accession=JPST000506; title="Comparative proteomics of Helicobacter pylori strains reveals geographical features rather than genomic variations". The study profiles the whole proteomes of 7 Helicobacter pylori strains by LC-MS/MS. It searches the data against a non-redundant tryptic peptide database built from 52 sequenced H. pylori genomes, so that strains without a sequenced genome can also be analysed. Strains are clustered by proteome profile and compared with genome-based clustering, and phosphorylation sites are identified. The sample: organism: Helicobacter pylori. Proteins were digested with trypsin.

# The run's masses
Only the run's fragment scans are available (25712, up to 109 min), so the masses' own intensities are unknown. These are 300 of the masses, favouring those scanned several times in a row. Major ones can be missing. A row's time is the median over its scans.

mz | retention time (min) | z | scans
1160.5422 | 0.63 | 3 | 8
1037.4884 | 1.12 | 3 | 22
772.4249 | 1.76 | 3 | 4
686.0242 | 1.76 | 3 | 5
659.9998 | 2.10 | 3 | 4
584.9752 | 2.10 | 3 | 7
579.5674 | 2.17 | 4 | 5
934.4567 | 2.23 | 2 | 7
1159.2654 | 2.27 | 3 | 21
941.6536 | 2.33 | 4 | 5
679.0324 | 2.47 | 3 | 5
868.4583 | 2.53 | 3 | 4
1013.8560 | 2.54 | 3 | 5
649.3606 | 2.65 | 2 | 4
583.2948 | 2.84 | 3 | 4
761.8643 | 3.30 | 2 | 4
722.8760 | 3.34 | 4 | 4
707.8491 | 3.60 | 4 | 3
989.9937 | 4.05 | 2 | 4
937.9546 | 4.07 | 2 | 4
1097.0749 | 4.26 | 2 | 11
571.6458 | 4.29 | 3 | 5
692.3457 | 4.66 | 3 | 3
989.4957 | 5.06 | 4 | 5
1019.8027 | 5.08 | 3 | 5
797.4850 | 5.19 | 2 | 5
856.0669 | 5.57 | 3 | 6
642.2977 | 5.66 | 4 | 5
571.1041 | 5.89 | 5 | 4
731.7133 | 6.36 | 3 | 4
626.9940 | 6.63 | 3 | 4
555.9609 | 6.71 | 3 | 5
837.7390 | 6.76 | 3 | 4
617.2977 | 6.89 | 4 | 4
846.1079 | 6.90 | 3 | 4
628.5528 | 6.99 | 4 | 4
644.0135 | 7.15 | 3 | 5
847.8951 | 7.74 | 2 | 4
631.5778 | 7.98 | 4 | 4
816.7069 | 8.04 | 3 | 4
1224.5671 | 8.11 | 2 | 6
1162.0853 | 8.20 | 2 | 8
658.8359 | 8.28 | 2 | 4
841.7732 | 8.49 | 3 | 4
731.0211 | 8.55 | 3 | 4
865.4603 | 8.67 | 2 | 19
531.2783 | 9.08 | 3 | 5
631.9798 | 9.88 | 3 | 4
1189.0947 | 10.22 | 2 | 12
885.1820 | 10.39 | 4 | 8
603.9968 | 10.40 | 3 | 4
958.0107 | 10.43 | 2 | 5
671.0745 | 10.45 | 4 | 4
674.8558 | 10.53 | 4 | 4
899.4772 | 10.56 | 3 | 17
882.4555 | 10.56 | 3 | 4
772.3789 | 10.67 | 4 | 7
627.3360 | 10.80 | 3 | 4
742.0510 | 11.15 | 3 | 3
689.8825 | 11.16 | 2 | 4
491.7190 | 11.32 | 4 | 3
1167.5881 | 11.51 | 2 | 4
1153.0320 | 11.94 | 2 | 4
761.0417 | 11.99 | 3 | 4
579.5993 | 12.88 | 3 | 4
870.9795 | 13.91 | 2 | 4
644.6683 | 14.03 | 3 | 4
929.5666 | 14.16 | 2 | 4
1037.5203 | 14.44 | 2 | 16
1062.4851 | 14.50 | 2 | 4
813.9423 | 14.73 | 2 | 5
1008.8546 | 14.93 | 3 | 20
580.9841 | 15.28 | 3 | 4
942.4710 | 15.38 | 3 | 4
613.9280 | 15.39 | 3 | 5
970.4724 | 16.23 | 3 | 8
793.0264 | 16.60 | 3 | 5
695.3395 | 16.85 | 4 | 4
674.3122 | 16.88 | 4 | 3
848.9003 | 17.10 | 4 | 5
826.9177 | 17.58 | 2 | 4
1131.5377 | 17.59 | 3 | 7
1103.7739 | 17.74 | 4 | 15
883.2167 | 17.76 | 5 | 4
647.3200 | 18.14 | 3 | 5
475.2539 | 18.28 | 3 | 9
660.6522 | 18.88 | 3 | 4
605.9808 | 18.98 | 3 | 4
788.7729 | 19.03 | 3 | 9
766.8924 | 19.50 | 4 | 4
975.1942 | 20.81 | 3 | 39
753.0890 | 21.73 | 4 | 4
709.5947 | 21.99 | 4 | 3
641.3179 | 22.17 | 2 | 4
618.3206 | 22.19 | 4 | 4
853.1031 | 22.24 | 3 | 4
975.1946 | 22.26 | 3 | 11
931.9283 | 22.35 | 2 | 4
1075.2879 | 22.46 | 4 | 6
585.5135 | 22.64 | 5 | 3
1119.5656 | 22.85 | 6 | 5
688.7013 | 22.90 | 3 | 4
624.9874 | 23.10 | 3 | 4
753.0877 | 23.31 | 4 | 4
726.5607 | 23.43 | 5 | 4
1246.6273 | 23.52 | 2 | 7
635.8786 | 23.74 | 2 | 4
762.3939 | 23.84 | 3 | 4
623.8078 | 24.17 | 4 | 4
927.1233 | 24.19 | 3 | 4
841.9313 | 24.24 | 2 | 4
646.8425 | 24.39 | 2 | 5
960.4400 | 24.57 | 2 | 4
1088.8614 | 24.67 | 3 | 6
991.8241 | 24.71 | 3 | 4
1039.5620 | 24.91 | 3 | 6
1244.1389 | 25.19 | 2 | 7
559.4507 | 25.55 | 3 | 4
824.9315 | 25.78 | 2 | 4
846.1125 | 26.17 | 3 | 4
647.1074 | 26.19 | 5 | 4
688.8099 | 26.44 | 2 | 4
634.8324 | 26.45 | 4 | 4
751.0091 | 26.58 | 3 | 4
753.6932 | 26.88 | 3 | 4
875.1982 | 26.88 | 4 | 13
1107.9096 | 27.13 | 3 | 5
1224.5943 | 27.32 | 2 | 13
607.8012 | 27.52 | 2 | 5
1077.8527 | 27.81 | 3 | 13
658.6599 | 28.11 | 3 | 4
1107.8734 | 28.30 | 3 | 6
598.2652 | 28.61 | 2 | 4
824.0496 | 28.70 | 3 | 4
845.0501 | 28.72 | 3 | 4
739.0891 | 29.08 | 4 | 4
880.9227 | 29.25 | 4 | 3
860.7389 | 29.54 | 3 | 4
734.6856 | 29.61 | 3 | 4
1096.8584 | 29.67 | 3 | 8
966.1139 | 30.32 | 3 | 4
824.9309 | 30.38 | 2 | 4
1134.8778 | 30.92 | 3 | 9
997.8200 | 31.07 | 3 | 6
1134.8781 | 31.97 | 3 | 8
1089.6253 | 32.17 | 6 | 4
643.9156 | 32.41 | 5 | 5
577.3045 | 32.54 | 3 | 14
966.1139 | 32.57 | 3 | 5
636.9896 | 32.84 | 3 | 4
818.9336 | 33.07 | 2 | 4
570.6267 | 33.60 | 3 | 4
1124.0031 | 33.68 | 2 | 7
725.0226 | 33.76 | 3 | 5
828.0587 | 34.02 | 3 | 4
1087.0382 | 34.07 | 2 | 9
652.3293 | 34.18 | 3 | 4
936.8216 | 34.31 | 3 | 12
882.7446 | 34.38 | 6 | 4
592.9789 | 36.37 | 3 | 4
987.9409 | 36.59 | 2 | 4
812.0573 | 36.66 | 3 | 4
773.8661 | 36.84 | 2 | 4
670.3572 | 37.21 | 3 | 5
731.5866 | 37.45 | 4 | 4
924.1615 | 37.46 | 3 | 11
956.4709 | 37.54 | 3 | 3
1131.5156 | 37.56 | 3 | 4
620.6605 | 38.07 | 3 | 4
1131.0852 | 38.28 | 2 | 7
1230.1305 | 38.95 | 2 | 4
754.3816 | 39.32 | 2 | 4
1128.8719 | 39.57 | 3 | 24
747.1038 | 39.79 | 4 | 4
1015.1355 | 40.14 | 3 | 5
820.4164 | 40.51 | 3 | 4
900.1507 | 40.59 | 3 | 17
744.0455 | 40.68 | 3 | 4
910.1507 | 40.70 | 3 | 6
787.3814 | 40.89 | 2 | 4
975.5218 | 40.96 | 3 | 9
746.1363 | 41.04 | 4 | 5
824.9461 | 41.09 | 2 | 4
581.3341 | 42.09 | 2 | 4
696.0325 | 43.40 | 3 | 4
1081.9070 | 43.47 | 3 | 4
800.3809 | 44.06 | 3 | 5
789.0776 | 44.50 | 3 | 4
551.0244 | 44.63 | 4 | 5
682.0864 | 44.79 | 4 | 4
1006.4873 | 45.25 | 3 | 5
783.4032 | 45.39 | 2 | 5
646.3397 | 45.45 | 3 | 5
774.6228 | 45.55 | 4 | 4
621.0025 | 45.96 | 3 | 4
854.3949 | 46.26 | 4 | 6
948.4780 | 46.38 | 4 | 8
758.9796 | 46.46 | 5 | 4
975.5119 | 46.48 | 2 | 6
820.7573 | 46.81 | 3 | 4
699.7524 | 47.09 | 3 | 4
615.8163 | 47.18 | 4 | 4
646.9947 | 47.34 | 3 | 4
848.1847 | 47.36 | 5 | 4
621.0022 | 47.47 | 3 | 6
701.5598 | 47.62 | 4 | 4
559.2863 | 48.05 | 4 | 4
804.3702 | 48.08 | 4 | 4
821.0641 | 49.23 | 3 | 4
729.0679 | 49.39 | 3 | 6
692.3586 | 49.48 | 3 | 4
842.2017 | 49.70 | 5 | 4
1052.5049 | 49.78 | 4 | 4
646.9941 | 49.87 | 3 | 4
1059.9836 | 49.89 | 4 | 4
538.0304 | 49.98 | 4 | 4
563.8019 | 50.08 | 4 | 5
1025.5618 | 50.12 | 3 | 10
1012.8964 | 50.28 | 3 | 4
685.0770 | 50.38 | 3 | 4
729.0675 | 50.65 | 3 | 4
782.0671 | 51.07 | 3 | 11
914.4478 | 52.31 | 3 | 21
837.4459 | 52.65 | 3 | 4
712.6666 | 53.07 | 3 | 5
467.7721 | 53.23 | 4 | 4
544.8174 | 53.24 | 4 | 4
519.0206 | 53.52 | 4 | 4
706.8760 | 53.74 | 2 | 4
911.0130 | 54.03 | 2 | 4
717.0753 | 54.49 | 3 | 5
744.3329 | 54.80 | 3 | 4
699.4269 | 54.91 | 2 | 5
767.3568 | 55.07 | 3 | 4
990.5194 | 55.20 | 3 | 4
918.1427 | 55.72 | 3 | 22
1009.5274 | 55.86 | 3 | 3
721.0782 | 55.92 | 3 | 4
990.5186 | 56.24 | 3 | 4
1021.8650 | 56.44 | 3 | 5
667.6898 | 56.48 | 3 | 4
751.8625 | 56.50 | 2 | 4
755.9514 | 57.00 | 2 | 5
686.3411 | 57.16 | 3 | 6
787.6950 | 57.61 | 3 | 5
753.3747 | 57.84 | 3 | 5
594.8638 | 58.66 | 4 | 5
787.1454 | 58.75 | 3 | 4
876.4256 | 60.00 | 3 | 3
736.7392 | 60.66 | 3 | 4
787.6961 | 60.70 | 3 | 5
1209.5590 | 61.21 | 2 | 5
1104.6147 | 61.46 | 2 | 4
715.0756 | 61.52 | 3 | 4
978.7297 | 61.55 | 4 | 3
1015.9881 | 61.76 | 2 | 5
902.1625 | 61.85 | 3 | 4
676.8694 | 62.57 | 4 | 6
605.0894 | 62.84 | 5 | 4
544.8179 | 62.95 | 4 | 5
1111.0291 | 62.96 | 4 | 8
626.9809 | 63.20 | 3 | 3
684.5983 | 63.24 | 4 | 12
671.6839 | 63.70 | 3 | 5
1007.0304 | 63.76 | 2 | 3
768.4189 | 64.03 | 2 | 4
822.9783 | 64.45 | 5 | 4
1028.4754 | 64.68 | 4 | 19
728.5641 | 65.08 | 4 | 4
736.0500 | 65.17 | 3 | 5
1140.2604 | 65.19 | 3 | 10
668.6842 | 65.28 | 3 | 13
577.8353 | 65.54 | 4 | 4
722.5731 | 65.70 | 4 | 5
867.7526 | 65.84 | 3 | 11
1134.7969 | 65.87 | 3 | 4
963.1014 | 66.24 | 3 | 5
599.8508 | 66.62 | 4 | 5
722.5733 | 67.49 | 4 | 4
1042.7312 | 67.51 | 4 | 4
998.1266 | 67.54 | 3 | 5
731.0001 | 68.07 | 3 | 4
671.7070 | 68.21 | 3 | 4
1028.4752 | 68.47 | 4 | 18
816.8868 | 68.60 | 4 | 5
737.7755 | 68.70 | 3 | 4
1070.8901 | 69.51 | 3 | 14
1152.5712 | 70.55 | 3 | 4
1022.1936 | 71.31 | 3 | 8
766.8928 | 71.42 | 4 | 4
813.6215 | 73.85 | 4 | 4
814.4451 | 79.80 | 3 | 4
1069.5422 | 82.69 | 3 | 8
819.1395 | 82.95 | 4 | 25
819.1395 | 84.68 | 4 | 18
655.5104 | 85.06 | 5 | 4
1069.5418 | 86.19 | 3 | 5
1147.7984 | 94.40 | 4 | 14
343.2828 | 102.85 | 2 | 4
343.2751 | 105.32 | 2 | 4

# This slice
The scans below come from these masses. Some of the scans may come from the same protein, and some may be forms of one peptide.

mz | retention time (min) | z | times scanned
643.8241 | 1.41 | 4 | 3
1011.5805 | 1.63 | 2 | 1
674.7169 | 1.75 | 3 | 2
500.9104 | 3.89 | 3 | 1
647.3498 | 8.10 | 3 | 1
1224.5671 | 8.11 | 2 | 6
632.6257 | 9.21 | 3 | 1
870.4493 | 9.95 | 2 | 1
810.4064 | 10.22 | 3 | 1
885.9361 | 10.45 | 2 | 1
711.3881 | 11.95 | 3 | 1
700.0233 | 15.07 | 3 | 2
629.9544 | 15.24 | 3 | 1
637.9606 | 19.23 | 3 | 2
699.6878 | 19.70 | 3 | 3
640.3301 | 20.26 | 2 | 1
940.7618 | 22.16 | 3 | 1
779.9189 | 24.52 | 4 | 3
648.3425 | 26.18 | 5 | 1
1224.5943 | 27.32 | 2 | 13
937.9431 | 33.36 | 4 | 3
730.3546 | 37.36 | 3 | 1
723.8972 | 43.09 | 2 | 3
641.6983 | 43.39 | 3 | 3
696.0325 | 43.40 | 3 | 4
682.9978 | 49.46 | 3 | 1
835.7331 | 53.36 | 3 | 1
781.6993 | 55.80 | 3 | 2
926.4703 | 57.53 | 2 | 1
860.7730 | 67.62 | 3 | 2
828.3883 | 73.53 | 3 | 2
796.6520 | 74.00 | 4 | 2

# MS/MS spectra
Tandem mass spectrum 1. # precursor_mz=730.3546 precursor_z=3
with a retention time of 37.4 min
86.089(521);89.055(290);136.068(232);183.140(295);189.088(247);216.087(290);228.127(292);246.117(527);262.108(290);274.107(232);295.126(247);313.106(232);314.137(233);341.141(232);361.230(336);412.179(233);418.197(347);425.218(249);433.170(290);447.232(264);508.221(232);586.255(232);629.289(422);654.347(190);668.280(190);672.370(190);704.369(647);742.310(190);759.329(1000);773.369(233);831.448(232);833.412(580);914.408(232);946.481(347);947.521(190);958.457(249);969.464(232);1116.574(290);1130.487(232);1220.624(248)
Rank 1: C(cam)IELNEPIC(cam)ILEDDITLK as its M+1 isotope
Probability: 60%
Other contenders: C(cam)IELDEPIC(cam)ILEDDITLK (25%)
Another sequence also explains some of the peaks.
Annotated peaks for the first candidate: 759.33 = b6+ | 704.37 = y6+ | 833.41 = y7+ | 246.12 = a2+ | 946.48 = y8+ | 361.23 = y3+ | 274.11 = b2+ | 341.14 = internal NEP | 969.46 = b8+ | 742.31 = b6-NH3+

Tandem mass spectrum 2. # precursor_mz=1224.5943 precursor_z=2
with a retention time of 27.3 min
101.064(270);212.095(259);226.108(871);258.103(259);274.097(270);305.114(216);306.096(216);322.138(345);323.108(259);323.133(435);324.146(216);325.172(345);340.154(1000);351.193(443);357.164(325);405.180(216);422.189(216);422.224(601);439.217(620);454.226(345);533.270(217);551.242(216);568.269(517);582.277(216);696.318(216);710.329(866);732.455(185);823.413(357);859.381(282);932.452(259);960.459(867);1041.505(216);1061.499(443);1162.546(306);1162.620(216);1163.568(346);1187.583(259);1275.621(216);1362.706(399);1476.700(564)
Rank 1: NPQVEQYLNSLTTHLC(cam)QAFGK
Probability: 99%
Annotated peaks: 340.15 = b3+ | 960.46 = y8+ | 710.33 = y6+ | 439.22 = b4+ | 422.22 = y4+ | 1476.70 = y13+ | 568.27 = b5+ | 351.19 = y3+ | 1061.50 = y9+ | 323.13 = b3-NH3+ | 1362.71 = y12+ | 823.41 = y7+ | 1163.57 = y10+ 13C | 322.14 = b3-H2O+ | 454.23 = internal PQVE | 357.16 = internal QVE | 1162.55 = y10+ | 859.38 = b7+ | 932.45 = y16-NH3++ | 212.10 = b2+ | 258.10 = internal EQ | 533.27 = y5-NH3+ | 551.24 = b5-NH3+ | 582.28 = internal PQVEQ | 696.32 = b6+ | 422.19 = b4-NH3+ | 1275.62 = y11+

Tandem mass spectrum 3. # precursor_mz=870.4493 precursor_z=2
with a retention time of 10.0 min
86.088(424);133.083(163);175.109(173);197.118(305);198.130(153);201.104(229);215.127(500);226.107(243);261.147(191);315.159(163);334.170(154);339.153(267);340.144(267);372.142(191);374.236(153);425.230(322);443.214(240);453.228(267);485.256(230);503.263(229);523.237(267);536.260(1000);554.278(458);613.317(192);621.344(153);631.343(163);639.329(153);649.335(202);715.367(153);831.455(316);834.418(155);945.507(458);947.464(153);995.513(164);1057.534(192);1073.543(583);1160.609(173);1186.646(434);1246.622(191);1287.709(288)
Rank 1: (pyro)-QDLLTLQNSLQELNK
Probability: 99%
Annotated peaks: 536.26 = b5-H2O+ | 1073.54 = y9+ | 554.28 = b5+ | 945.51 = y8+ | 1186.65 = y10+ | 425.23 = a4+ | 831.46 = y7+ | 1287.71 = y11+ | 340.14 = b3+ | 453.23 = b4+ | 443.21 = internal LQNS | 485.26 = y4-H2O+ | 503.26 = y4+ | 649.34 = b6-H2O+ | 613.32 = y5-H2O+ | 261.15 = y2+ | 631.34 = y5+ | 315.16 = internal NSL | 374.24 = y3+

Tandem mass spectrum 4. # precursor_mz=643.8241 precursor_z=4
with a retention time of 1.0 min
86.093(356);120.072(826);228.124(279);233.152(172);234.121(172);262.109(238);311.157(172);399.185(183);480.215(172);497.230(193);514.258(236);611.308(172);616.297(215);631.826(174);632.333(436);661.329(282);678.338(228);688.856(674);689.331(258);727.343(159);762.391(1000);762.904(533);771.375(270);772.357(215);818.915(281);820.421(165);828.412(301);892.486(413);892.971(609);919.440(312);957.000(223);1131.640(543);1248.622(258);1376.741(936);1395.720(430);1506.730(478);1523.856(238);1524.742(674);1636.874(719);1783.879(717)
Rank 1: INTANFQFLFNMGVRMNLARSK
Probability: 70%
Other contenders: INTANFQFLFNMGVRM(ox)NLARAK (15%)
Another sequence also explains some of the peaks.
Annotated peaks for the first candidate: 762.39 = y13++ | 1376.74 = y12+ | 1636.87 = y14+ | 1783.88 = y15+ | 688.86 = y12++ | 1131.64 = y10+ | 762.90 = y13++ 13C | 1506.73 = y13-NH3+ | 892.49 = y15++ | 86.09 = a1+ | 919.44 = b8-NH3+ | 661.33 = b6+ | 818.92 = y14++ | 228.12 = b2+ | 771.38 = b7-H2O+ | 514.26 = b5+ | 772.36 = b7-NH3+ | 497.23 = b5-NH3+ | 631.83 = y11++ | 820.42 = y21+++

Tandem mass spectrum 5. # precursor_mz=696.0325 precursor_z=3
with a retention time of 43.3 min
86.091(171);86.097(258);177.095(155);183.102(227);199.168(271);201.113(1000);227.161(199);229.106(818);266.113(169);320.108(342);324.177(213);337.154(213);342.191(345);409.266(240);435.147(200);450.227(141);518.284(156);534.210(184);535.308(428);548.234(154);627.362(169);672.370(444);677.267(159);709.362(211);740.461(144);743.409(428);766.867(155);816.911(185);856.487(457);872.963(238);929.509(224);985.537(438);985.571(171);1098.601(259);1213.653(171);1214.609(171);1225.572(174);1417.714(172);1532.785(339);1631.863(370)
Rank 1: EVLIVDGFDLELAHQLFK
Probability: 99%
Annotated peaks: 201.11 = a2+ | 229.11 = b2+ | 856.49 = y7+ | 672.37 = y5+ | 985.54 = y8+ | 743.41 = y6+ | 535.31 = y4+ | 1631.86 = y14+ | 342.19 = b3+ | 1532.79 = y13+ | 1098.60 = y9+ | 86.10 = Imm-L/I | 872.96 = y15++ | 929.51 = y16++ | 324.18 = b3-H2O+ | 337.15 = internal AHQ | 709.36 = y12++ | 435.15 = internal DGFD | 1417.71 = y12+ | 1213.65 = y10+ | 518.28 = y4-NH3+ | 766.87 = y13++

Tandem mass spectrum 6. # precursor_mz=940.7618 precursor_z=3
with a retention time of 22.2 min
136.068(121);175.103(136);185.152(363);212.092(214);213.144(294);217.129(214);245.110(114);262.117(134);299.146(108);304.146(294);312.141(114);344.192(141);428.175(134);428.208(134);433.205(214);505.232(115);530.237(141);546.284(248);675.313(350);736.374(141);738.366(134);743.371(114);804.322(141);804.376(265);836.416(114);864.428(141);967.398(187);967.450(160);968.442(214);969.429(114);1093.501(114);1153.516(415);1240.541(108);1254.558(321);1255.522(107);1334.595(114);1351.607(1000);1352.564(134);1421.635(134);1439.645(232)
Rank 1: LVMLESYTPNFSSPTWYEELEER
Probability: 90%
Annotated peaks: 1351.61 = y10+ | 1153.52 = y8+ | 675.31 = y5+ | 1254.56 = y9+ | 804.38 = y6+ | 546.28 = y4+ | 433.21 = y3+ | 967.45 = y7+ | 344.19 = b3+ | 262.12 = internal NF | 1421.64 = y11-NH3+ | 836.42 = b7+ | 1334.60 = y10-NH3+

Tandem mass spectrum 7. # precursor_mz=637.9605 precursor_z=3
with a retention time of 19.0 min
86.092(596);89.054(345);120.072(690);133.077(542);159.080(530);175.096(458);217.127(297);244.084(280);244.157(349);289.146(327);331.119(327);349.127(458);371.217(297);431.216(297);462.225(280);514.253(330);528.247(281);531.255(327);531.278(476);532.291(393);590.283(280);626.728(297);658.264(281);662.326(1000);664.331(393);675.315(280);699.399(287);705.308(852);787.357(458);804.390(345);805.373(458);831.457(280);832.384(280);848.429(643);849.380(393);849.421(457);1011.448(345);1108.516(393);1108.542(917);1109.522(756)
Rank 1: NSFLQDVPYWMLQ(deam)NR
Probability: 55%
Other contenders: NSFLQDVPYWMLQN(deam)R (40%)
These differ only in where the modification sits.
Annotated peaks for the first candidate: 662.33 = y5+ | 705.31 = b6+ | 86.09 = Imm-L/I | 531.28 = y4+ | 787.36 = b7-NH3+ | 1108.52 = y8+ | 804.39 = b7+ | 1011.45 = y7+ | 514.25 = y4-NH3+ | 289.15 = y2+ | 462.23 = b4+ | 590.28 = b5+

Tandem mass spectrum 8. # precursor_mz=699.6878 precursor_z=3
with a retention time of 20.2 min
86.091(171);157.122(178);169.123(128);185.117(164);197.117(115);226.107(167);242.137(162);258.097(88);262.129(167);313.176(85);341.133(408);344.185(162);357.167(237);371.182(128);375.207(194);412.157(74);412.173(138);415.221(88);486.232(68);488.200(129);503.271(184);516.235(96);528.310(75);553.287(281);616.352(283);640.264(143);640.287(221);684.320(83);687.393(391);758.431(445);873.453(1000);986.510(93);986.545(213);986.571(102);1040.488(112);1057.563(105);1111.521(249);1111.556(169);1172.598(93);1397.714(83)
Rank 1: ALGDPVFPQDALDAALQIDK
Probability: 99%
Annotated peaks: 873.45 = y8+ | 758.43 = y7+ | 687.39 = y6+ | 616.35 = y5+ | 553.29 = b6+ | 357.17 = b4+ | 640.29 = internal PQDALD | 986.55 = y9+ | 375.21 = y3+ | 503.27 = y4+ | 1111.56 = b11+ | 262.13 = y2+ | 242.14 = b3+ | 412.17 = internal PQDA | 488.20 = internal FPQD | 371.18 = internal ALDA | 1040.49 = b10+ | 1057.56 = y10+ | 1172.60 = y11+ | 684.32 = internal PVFPQD | 1397.71 = y13+ | 486.23 = y4-NH3+

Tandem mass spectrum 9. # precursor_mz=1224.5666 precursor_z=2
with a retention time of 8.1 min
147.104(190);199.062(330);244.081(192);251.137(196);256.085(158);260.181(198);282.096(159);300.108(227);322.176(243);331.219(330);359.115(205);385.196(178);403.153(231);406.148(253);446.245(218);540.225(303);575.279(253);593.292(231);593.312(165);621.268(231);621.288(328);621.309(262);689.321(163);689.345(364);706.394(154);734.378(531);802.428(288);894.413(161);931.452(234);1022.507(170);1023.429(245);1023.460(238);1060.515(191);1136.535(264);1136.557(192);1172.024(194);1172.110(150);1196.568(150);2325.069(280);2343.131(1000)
Rank 1: unidentified

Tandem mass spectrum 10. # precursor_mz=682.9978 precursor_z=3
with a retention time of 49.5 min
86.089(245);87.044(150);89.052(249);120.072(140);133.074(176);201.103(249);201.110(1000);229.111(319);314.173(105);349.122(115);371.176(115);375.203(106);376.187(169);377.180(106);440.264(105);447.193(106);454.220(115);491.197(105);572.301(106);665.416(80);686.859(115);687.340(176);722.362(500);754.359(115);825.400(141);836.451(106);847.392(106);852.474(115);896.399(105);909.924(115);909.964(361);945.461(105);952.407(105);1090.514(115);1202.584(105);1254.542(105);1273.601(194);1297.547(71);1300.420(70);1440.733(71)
Rank 1: DIFDIAVALHNDSNLFDK
Probability: 90%
Annotated peaks: 722.36 = y13++ | 909.96 = y16++ | 229.11 = b2+ | 1273.60 = y11+ | 376.19 = b3+ | 686.86 = y12++ | 754.36 = b14-H2O++ | 375.20 = internal NLF | 836.45 = y15++ | 491.20 = b4+ | 952.41 = y8+ | 1202.58 = y10+

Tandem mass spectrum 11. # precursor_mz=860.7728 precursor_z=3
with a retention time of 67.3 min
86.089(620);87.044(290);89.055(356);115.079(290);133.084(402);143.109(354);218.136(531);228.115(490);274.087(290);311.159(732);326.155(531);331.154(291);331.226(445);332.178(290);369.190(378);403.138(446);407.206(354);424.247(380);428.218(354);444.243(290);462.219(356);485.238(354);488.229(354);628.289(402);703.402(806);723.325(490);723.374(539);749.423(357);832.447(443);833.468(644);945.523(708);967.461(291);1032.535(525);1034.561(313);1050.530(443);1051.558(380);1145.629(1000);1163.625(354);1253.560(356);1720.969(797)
Rank 1: NPVLPINAETLSADEALEC(cam)VLLAK
Probability: 90%
Annotated peaks: 703.40 = y6+ | 311.16 = b3+ | 945.52 = y8+ | 1032.54 = b10-NH3+ | 403.14 = internal SADE | 331.23 = y3+ | 832.45 = y7+ | 424.25 = b4+

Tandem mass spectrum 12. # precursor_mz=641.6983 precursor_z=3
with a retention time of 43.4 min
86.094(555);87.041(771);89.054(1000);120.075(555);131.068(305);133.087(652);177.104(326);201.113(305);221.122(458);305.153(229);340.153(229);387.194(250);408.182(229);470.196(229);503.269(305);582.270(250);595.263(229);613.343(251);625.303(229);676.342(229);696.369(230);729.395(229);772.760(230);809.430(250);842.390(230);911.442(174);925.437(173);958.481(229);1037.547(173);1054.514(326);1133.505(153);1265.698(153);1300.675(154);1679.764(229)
Rank 1: unidentified

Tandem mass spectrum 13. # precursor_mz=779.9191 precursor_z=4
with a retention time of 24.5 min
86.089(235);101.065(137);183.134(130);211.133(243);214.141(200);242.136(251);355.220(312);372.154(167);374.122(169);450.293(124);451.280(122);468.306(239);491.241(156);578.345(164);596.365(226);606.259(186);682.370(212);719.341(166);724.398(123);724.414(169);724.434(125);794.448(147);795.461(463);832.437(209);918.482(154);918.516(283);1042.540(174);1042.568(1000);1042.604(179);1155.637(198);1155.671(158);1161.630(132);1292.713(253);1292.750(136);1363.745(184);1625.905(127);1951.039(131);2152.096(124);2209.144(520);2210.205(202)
Rank 1: QILIQQALGSNDPIVYAHLPIILDEASGK
Probability: 99%
Annotated peaks: 1042.57 = y10+ | 2209.14 = y21+ | 795.46 = b7+ | 355.22 = b3+ | 918.52 = y17++ | 1292.71 = y12+ | 468.31 = b4+ | 596.37 = b5+ | 682.37 = y13++ | 832.44 = y8+ | 606.26 = y6+ | 1363.75 = y13+ | 374.12 = internal GSND | 719.34 = y7+ | 578.35 = y11++ | 1155.67 = y11+ | 491.24 = y5+ | 1161.63 = y22++ | 1951.04 = y18+ | 1625.91 = y15+ | 724.43 = b6+ | 450.29 = b4-H2O+ | 2152.10 = y20+ | 451.28 = b4-NH3+

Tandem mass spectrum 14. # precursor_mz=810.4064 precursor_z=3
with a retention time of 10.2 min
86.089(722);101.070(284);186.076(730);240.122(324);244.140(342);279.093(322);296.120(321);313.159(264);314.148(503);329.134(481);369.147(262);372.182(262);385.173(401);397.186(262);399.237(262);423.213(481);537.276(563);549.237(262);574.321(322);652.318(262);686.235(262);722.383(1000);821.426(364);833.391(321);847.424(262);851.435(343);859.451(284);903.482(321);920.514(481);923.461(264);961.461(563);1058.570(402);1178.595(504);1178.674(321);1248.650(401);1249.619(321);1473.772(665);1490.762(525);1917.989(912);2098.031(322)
Rank 1: NAQAQAEILNQAEQVVK(cam)NFEK
Probability: 85%
Other contenders: something unlisted (15%)
Annotated peaks: 722.38 = y5+ | 1473.77 = y12-NH3+ | 537.28 = y4+ | 1490.76 = y12+ | 314.15 = b3+ | 423.21 = y3+ | 920.51 = y7+ | 1058.57 = y18++ | 385.17 = b4+ | 1248.65 = y10+ | 821.43 = y6+ | 2098.03 = y18-H2O+ | 903.48 = y7-NH3+ | 101.07 = Imm-Q | 923.46 = y15++ | 399.24 = internal VK(cam)N

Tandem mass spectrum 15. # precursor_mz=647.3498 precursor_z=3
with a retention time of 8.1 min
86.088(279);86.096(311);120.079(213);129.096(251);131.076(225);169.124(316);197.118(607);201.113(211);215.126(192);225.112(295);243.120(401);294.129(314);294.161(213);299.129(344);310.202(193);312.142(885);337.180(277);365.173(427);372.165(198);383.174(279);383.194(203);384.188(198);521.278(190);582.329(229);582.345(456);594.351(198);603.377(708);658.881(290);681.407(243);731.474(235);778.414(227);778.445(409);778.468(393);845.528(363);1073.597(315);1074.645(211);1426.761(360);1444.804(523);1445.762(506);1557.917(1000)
Rank 1: (pyro)-QLSALEELDINKPLVFK
Probability: 90%
Annotated peaks: 1557.92 = y13+ | 603.38 = y5+ | 1444.80 = y12+ | 365.17 = b4-H2O+ | 845.53 = y7+ | 1426.76 = y12-H2O+ | 1073.60 = y9+ | 86.10 = Imm-L/I | 731.47 = y6+ | 120.08 = Imm-F | 383.19 = b4+

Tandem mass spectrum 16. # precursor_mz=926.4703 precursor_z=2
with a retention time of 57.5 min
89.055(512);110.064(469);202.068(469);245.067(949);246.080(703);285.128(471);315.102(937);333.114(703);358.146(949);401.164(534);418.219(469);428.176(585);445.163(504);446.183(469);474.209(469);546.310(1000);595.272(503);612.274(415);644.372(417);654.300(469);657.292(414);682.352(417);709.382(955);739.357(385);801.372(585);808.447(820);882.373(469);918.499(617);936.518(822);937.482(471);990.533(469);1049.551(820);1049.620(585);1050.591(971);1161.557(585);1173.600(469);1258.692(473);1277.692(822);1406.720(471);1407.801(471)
Rank 1: MNSIEDIIQVYNSVVK
Probability: 99%
Annotated peaks: 546.31 = y5+ | 709.38 = y6+ | 315.10 = b3-H2O+ | 936.52 = y8+ | 1277.69 = y11+ | 808.45 = y7+ | 246.08 = b2+ | 333.11 = b3+ | 918.50 = y8-H2O+ | 428.18 = b4-H2O+ | 1049.62 = y9+ | 1406.72 = y12+

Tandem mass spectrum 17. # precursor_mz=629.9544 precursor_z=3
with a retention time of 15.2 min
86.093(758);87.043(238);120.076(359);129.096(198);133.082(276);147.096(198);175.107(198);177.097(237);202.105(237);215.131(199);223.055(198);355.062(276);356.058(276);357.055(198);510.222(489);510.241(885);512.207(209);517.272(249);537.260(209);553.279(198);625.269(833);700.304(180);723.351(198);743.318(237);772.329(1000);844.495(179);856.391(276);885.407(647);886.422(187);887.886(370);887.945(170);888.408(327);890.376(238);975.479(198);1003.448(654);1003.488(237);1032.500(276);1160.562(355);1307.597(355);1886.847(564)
Rank 1: IN(deam)NTHFQFLFDFGMR
Probability: 65%
Other contenders: INN(deam)THFQFLFDFGMR (30%)
These differ only in where the modification sits.
Annotated peaks for the first candidate: 772.33 = y6+ | 510.24 = y4+ | 625.27 = y5+ | 86.09 = a1+ | 1003.45 = b8+ | 885.41 = y7+ | 887.89 = y14++ | 120.08 = Imm-F | 1160.56 = y9+ | 1307.60 = y10+ | 856.39 = b7+ | 1032.50 = y8+ | 886.42 = y7+ 13C

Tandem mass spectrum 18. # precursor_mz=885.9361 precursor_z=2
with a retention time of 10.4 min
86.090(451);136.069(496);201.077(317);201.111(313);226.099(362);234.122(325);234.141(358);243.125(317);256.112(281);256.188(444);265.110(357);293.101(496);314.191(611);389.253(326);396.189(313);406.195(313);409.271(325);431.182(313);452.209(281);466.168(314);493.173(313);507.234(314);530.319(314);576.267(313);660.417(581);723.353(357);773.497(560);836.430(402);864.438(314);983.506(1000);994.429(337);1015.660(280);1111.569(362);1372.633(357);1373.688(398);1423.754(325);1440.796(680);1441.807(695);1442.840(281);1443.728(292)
Rank 1: LN(deam)VANFQFLFNMGVR
Probability: 75%
Other contenders: something unlisted (25%)
Annotated peaks: 983.51 = y8+ | 314.19 = y3-NH3+ | 836.43 = y7+ | 1111.57 = y9+ | 723.35 = y6+ | 1372.63 = y11+ | 576.27 = y5+ | 1443.73 = y12+

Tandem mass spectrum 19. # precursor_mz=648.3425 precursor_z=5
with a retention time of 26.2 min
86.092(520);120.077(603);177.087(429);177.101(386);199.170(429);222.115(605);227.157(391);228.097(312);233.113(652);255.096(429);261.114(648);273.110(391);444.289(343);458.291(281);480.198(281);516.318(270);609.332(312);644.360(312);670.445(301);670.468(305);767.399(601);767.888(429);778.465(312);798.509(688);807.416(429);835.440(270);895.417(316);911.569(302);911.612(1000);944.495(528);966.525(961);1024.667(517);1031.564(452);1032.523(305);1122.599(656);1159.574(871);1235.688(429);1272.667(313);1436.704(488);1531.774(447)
Rank 1: ILLTGN(deam)SHGVELPLIFPYIQSHYQEVLR
Probability: 55%
Other contenders: ILLTGNSHGVELPLIFPYIQSHYQEVLR as its M+1 isotope (10%); something unlisted (35%)
Deamidation and a 13C precursor both add about 1 Da.
Annotated peaks for the first candidate: 1159.57 = y9+ | 1122.60 = b11+ | 944.50 = y7+ | 1031.56 = y8+ | 807.42 = y6+ | 1235.69 = b12+ | 1272.67 = y10+ | 609.33 = b12-H2O++ | 644.36 = y5+ | 516.32 = y4+

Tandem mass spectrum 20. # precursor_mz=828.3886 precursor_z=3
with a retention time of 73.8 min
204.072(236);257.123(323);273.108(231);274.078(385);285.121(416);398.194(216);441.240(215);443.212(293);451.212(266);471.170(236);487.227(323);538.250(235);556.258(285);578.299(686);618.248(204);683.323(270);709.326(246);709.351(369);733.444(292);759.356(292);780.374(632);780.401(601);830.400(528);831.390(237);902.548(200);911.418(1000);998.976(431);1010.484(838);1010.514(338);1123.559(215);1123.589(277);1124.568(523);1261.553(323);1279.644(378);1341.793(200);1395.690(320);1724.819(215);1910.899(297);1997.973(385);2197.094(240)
Rank 1: AAGSSLSGQAIC(cam)DGVLVM(ox)ATHFFK
Probability: 90%
Annotated peaks: 578.30 = y4+ | 830.40 = b10+ | 998.98 = y18++ | 487.23 = b6+ | 257.12 = internal GQA | 759.36 = b9+ | 556.26 = b7-H2O+ | 2197.09 = y20+ | 831.39 = b10+ 13C | 441.24 = y3+ | 1724.82 = y15+

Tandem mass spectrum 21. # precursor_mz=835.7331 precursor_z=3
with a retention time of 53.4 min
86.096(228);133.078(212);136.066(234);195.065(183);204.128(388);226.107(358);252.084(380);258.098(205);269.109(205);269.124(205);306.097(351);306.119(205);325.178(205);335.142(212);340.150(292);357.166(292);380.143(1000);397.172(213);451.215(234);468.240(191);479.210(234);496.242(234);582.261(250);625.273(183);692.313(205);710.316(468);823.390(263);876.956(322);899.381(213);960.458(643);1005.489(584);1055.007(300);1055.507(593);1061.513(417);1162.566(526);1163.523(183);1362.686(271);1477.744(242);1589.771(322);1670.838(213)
Rank 1: (cam)-NPQVEQYLNSLTTHLC(cam)QAFGK
Probability: 50%
Other contenders: something unlisted (50%)
Annotated peaks: 380.14 = b3-NH3+ | 960.46 = y8+ | 1055.51 = y18++ 13C | 1005.49 = y17++ | 1162.57 = y10+ | 710.32 = y6+ | 1061.51 = y9+ | 204.13 = y2+ | 252.08 = b2-NH3+ | 1589.77 = y14+ | 876.96 = y15++ | 1055.01 = y18++ | 340.15 = internal TTH | 357.17 = internal QVE | 1362.69 = y12+ | 823.39 = y7+ | 479.21 = b4-NH3+ | 496.24 = b4+ | 86.10 = Imm-L/I | 899.38 = b7-NH3+ | 397.17 = b3+ | 269.12 = b2+ | 325.18 = internal PQV | 625.27 = b5+

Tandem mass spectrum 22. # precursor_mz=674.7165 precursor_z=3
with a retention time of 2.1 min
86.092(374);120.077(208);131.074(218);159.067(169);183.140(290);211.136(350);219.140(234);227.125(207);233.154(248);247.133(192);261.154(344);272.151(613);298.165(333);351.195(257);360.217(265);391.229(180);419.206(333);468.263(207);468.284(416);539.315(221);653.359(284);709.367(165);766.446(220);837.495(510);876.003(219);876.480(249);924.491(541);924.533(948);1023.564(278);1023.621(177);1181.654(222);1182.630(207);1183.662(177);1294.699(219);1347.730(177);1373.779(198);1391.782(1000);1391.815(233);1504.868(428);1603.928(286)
Rank 1: SALFVLPLSAVSALNAHALK
Probability: 99%
Annotated peaks: 924.53 = y9+ | 272.15 = b3+ | 837.50 = y8+ | 1504.87 = y15+ | 468.28 = y4+ | 86.09 = Imm-L/I | 261.15 = internal LF | 1603.93 = y16+ | 653.36 = y6+ | 1391.82 = y14+ | 1181.65 = y12+ | 539.32 = y5+ | 766.45 = y7+ | 876.00 = y17++ | 1294.70 = y13+ | 120.08 = Imm-F | 1373.78 = y14-H2O+ | 1023.62 = y10+

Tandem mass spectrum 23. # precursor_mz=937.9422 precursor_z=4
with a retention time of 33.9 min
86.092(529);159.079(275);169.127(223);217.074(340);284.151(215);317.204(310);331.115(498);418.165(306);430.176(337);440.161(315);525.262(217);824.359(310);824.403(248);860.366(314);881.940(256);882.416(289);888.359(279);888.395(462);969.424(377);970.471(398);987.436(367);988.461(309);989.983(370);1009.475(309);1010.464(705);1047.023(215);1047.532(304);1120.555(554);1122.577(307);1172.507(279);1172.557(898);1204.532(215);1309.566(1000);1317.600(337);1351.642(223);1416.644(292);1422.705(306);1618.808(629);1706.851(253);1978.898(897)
Rank 1: N(deam)GSWSQGGLVSENVLQISEGSPVLHYGQAC(cam)FEGLK
Probability: 70%
Other contenders: NGSWSQ(deam)GGLVSENVLQISEGSPVLHYGQAC(cam)FEGLK (10%); NGSWSQ(deam)GGLVSENVLQLSEGSPVLHYGQAC(cam)FEGLK (10%); something unlisted (10%)
Annotated peaks for the first candidate: 1309.57 = y11+ | 1172.56 = y10+ | 1978.90 = y18+ | 1618.81 = y14+ | 888.40 = b9+ | 970.47 = b10-NH3+ | 969.42 = b10-H2O+ | 989.98 = y18++ | 987.44 = b10+ | 1317.60 = b13+ | 1009.48 = y9+ | 1422.71 = y12+ | 1416.64 = b14+ | 881.94 = y16++ | 824.40 = y7+

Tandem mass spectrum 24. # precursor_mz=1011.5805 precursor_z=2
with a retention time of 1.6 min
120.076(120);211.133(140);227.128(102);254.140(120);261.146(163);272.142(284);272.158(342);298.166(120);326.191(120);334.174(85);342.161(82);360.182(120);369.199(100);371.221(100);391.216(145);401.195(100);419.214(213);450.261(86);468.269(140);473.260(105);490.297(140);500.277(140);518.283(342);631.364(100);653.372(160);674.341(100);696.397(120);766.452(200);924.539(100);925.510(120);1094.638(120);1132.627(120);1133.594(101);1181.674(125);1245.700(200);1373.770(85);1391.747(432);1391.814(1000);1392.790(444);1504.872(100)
Same neutral mass as scan 22, at another charge. Shared peaks include scan 22's b3+, y6+, y7+, y9+, y12+, y14+ and y15+.
Rank 1: SALFVLPLSAVSALNAHALK
Probability: 90%
Annotated peaks: 1391.81 = y14+ | 272.16 = b3+ | 518.28 = b5+ | 419.21 = b4+ | 766.45 = y7+ | 653.37 = y6+ | 490.30 = a5+ | 500.28 = b5-H2O+ | 1181.67 = y12+ | 1094.64 = y11+ | 254.14 = b3-H2O+ | 696.40 = y14++ | 371.22 = internal LSAV | 631.36 = b6+ | 924.54 = y9+ | 1504.87 = y15+ | 1373.77 = y14-H2O+

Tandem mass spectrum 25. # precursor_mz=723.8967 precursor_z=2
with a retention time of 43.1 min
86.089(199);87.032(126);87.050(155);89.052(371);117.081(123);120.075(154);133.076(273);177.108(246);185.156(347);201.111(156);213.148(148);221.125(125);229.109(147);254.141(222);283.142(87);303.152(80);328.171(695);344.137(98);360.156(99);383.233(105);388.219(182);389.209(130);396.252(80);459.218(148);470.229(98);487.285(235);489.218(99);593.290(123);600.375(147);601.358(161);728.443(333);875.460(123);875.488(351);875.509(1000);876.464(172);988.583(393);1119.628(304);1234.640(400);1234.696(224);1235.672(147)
Rank 1: no peptide assigned

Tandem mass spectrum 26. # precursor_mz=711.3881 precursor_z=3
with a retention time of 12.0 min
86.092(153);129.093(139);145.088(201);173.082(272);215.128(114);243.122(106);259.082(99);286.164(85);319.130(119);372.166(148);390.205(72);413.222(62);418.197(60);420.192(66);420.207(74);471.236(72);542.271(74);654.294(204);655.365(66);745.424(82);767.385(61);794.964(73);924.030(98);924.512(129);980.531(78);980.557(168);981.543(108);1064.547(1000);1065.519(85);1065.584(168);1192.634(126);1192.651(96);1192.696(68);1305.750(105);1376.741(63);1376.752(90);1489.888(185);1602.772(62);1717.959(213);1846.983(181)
Rank 1: TALEEVLALKPSLLSFSADK
Probability: 99%
Annotated peaks: 1064.55 = y10+ | 1717.96 = y16+ | 654.29 = y6+ | 1489.89 = y14+ | 1846.98 = y17+ | 980.56 = y18++ | 319.13 = y6-NH3++ | 1305.75 = y12+ | 924.03 = y17++ | 1192.65 = y11+ | 1376.75 = y13+ | 286.16 = b3+ | 745.42 = y14++ | 420.21 = y4+ | 794.96 = y15++ | 471.24 = internal LEEV | 767.39 = y7+

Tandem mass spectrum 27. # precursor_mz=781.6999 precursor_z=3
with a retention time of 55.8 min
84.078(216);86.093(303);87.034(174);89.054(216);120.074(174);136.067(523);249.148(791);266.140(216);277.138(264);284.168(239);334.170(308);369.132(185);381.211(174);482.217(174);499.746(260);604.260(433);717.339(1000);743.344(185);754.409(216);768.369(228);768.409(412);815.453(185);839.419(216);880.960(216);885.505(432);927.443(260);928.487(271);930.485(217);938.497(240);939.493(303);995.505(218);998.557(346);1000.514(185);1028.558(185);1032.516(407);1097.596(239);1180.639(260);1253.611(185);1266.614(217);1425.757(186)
Rank 1: unassigned

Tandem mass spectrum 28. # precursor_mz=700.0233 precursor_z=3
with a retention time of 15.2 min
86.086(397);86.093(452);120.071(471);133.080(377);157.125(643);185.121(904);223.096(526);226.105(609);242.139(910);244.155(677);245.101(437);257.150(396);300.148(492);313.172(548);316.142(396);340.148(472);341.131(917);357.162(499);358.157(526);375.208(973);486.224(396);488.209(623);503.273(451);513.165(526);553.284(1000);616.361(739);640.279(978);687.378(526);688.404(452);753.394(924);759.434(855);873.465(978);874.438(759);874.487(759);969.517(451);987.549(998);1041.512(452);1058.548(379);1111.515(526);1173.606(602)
Rank 1: ALGDPVFPQDALDAALQIDK as its M+1 isotope
Probability: 60%
Other contenders: ALGDPVFPQDALDAALQ(deam)IDK (5%); something unlisted (35%)
Deamidation and a 13C precursor both add about 1 Da.
Annotated peaks for the first candidate: 553.28 = b6+ | 873.47 = y8+ | 375.21 = y3+ | 242.14 = b3+ | 185.12 = b2+ | 616.36 = y5+ | 157.13 = a2+ | 687.38 = y6+ | 1111.52 = b11+ | 357.16 = b4+ | 86.09 = Imm-L/I | 503.27 = y4+ | 969.52 = y9-NH3+ | 245.10 = y2-NH3+

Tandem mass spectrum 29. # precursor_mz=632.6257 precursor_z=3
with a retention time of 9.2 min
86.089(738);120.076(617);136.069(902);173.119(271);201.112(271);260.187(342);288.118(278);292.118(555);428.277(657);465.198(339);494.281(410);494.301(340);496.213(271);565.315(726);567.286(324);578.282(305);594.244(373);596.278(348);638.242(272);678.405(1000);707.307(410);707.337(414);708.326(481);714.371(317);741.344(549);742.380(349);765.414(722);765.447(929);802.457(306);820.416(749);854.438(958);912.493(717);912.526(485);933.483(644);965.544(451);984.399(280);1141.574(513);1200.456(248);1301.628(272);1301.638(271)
Rank 1: FAYGGVC(cam)NN(deam)FSIASFLK
Probability: 55%
Other contenders: FAYGGVC(cam)N(deam)NFSIASFLK (45%)
These differ only in where the modification sits.
Annotated peaks for the first candidate: 678.41 = y6+ | 765.45 = y7+ | 565.32 = y5+ | 120.08 = a1+ | 1141.57 = y10+ | 912.53 = y8+ | 260.19 = y2+ | 494.30 = y4+ | 984.40 = b9+ | 1301.63 = y11+ | 496.21 = b5+ | 1200.46 = b11-H2O+

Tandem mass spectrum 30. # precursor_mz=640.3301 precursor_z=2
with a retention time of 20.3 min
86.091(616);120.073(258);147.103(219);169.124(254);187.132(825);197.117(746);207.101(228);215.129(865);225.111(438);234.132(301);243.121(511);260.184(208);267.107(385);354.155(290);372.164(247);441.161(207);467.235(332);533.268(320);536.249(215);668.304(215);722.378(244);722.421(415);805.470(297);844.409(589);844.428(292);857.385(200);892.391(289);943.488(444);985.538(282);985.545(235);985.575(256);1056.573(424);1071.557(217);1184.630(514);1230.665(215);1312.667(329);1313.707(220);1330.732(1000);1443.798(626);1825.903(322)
Rank 1: no peptide assigned

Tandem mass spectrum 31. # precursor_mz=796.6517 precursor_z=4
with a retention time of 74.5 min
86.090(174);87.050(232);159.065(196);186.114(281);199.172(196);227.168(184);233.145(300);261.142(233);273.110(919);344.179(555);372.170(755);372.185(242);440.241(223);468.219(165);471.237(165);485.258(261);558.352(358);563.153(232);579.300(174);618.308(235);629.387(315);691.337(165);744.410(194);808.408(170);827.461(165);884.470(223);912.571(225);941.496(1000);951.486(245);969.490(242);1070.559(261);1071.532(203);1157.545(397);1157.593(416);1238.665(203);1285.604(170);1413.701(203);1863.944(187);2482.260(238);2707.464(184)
Rank 1: SEHNILEIFKSKDFGEIAM(ox)LNCQLLFK
Probability: 50%
Other contenders: something unlisted (50%)
Annotated peaks: no ion series assigned

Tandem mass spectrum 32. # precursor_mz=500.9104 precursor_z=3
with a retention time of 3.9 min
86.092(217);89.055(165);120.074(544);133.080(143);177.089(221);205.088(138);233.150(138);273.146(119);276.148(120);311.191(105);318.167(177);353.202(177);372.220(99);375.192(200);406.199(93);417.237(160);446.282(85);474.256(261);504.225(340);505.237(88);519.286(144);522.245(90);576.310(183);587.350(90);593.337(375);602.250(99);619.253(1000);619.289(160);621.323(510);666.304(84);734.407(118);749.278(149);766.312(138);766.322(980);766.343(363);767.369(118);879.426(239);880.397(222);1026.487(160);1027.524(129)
Rank 1: GFLGVFLFDNNEK as its M+1 isotope
Probability: 90%
Annotated peaks: 619.25 = y5+ | 621.32 = b6+ | 593.34 = a6+ | 766.34 = y6+ | 504.23 = y4+ | 474.26 = b5+ | 879.43 = y7+ | 86.09 = Imm-L/I | 375.19 = b4+ | 318.17 = b3+ | 417.24 = internal FLGV | 1026.49 = y8+ | 749.28 = y6-NH3+ | 205.09 = b2+ | 276.15 = y2+ | 734.41 = b7+ | 505.24 = y8-NH3++

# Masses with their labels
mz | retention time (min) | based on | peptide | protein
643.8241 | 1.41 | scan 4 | INTANFQFLFNMGVRMNLARSK (uncertain) | a variant or close relative of Helicobacter outer membrane protein (A0AAD1DB28), if the peptide is right
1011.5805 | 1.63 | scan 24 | SALFVLPLSAVSALNAHALK | a variant or close relative of obgE
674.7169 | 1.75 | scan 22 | SALFVLPLSAVSALNAHALK | a variant or close relative of obgE
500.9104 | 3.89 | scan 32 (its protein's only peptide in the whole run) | GFLGVFLFDNNEK as its M+1 isotope | Uncharacterized protein (A0AAE7DUD4) (rests on one peptide)
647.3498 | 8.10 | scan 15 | (pyro)-QLSALEELDINKPLVFK | a variant or close relative of dnaE
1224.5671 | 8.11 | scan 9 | unlabelled | -
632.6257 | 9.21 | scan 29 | FAYGGVC(cam)NN(deam)FSIASFLK (site uncertain) | Valyl-tRNA synthetase (A0AB36KH43)
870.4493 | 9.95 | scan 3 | (pyro)-QDLLTLQNSLQELNK | Nucleotidyl transferase AbiEii/AbiGii toxin family protein (A0AAW8XET8)
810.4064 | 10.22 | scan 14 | NAQAQAEILNQAEQVVK(cam)NFEK | Helicobacter outer membrane protein (A0AAD1DB28)
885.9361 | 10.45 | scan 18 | LN(deam)VANFQFLFNMGVR (uncertain) | a variant or close relative of Helicobacter outer membrane protein (A0AAD1DB28), if the peptide is right
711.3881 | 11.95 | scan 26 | TALEEVLALKPSLLSFSADK | a variant or close relative of selA
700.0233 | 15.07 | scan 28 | ALGDPVFPQDALDAALQIDK as its M+1 isotope (uncertain) | Uncharacterized protein (A0AAE7P7T9), if the peptide is right
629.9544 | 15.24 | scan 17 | IN(deam)NTHFQFLFDFGMR (site uncertain) | a variant or close relative of alpA
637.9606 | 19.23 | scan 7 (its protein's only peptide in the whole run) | NSFLQDVPYWMLQ(deam)NR (site uncertain) | Tumor necrosis factor alpha-inducing protein (A0A2J9KJH0) (rests on one peptide)
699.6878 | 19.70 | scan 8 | ALGDPVFPQDALDAALQIDK | Uncharacterized protein (A0AAE7P7T9)
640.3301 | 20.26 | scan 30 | unlabelled | -
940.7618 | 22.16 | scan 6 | LVMLESYTPNFSSPTWYEELEER | a variant or close relative of 1-acyl-sn-glycerol-3-phosphate acyltransferase (A0A0K9MWE7)
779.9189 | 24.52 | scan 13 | QILIQQALGSNDPIVYAHLPIILDEASGK | a variant or close relative of gltX
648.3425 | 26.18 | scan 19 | ILLTGN(deam)SHGVELPLIFPYIQSHYQEVLR (uncertain) | gltX, if the peptide is right
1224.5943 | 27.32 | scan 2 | NPQVEQYLNSLTTHLC(cam)QAFGK | a variant or close relative of NAD(P)H-dependent oxidoreductase (A0A5M8VN75)
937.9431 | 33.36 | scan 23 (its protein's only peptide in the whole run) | N(deam)GSWSQGGLVSENVLQISEGSPVLHYGQAC(cam)FEGLK (site uncertain) | a variant or close relative of ilvE (rests on one peptide)
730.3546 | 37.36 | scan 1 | C(cam)IELNEPIC(cam)ILEDDITLK as its M+1 isotope (uncertain) | Glycosyltransferase family 25 protein (A0A7K1P113), if the peptide is right
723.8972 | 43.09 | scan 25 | unlabelled | -
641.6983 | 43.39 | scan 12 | unlabelled | -
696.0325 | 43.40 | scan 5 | EVLIVDGFDLELAHQLFK | speE
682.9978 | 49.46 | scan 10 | DIFDIAVALHNDSNLFDK | Nucleotidyl transferase AbiEii/AbiGii toxin family protein (A0AAW8XET8)
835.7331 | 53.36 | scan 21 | (cam)-NPQVEQYLNSLTTHLC(cam)QAFGK (only a guess) | a variant or close relative of NAD(P)H-dependent oxidoreductase (A0A5M8VN75), if the peptide is right
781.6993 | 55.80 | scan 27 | unlabelled | -
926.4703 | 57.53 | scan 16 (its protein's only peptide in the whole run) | MNSIEDIIQVYNSVVK | a variant or close relative of Restriction endonuclease (A0AAE7PLY7) (rests on one peptide)
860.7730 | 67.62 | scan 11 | NPVLPINAETLSADEALEC(cam)VLLAK | a variant or close relative of bioB
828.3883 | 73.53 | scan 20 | AAGSSLSGQAIC(cam)DGVLVM(ox)ATHFFK | a variant or close relative of D-lactate dehydrogenase (cytochrome) (A0ABD7CDB4)
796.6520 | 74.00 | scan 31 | SEHNILEIFKSKDFGEIAM(ox)LNCQLLFK (uncertain) | a variant or close relative of speE, if the peptide is right

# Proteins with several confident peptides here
- Scans 3 and 10: 2 peptides of Nucleotidyl transferase AbiEii/AbiGii toxin family protein (RGC53_06005, A0AAW8XET8). These scans cover residues 163-180 and 190-204 of its 274 residues.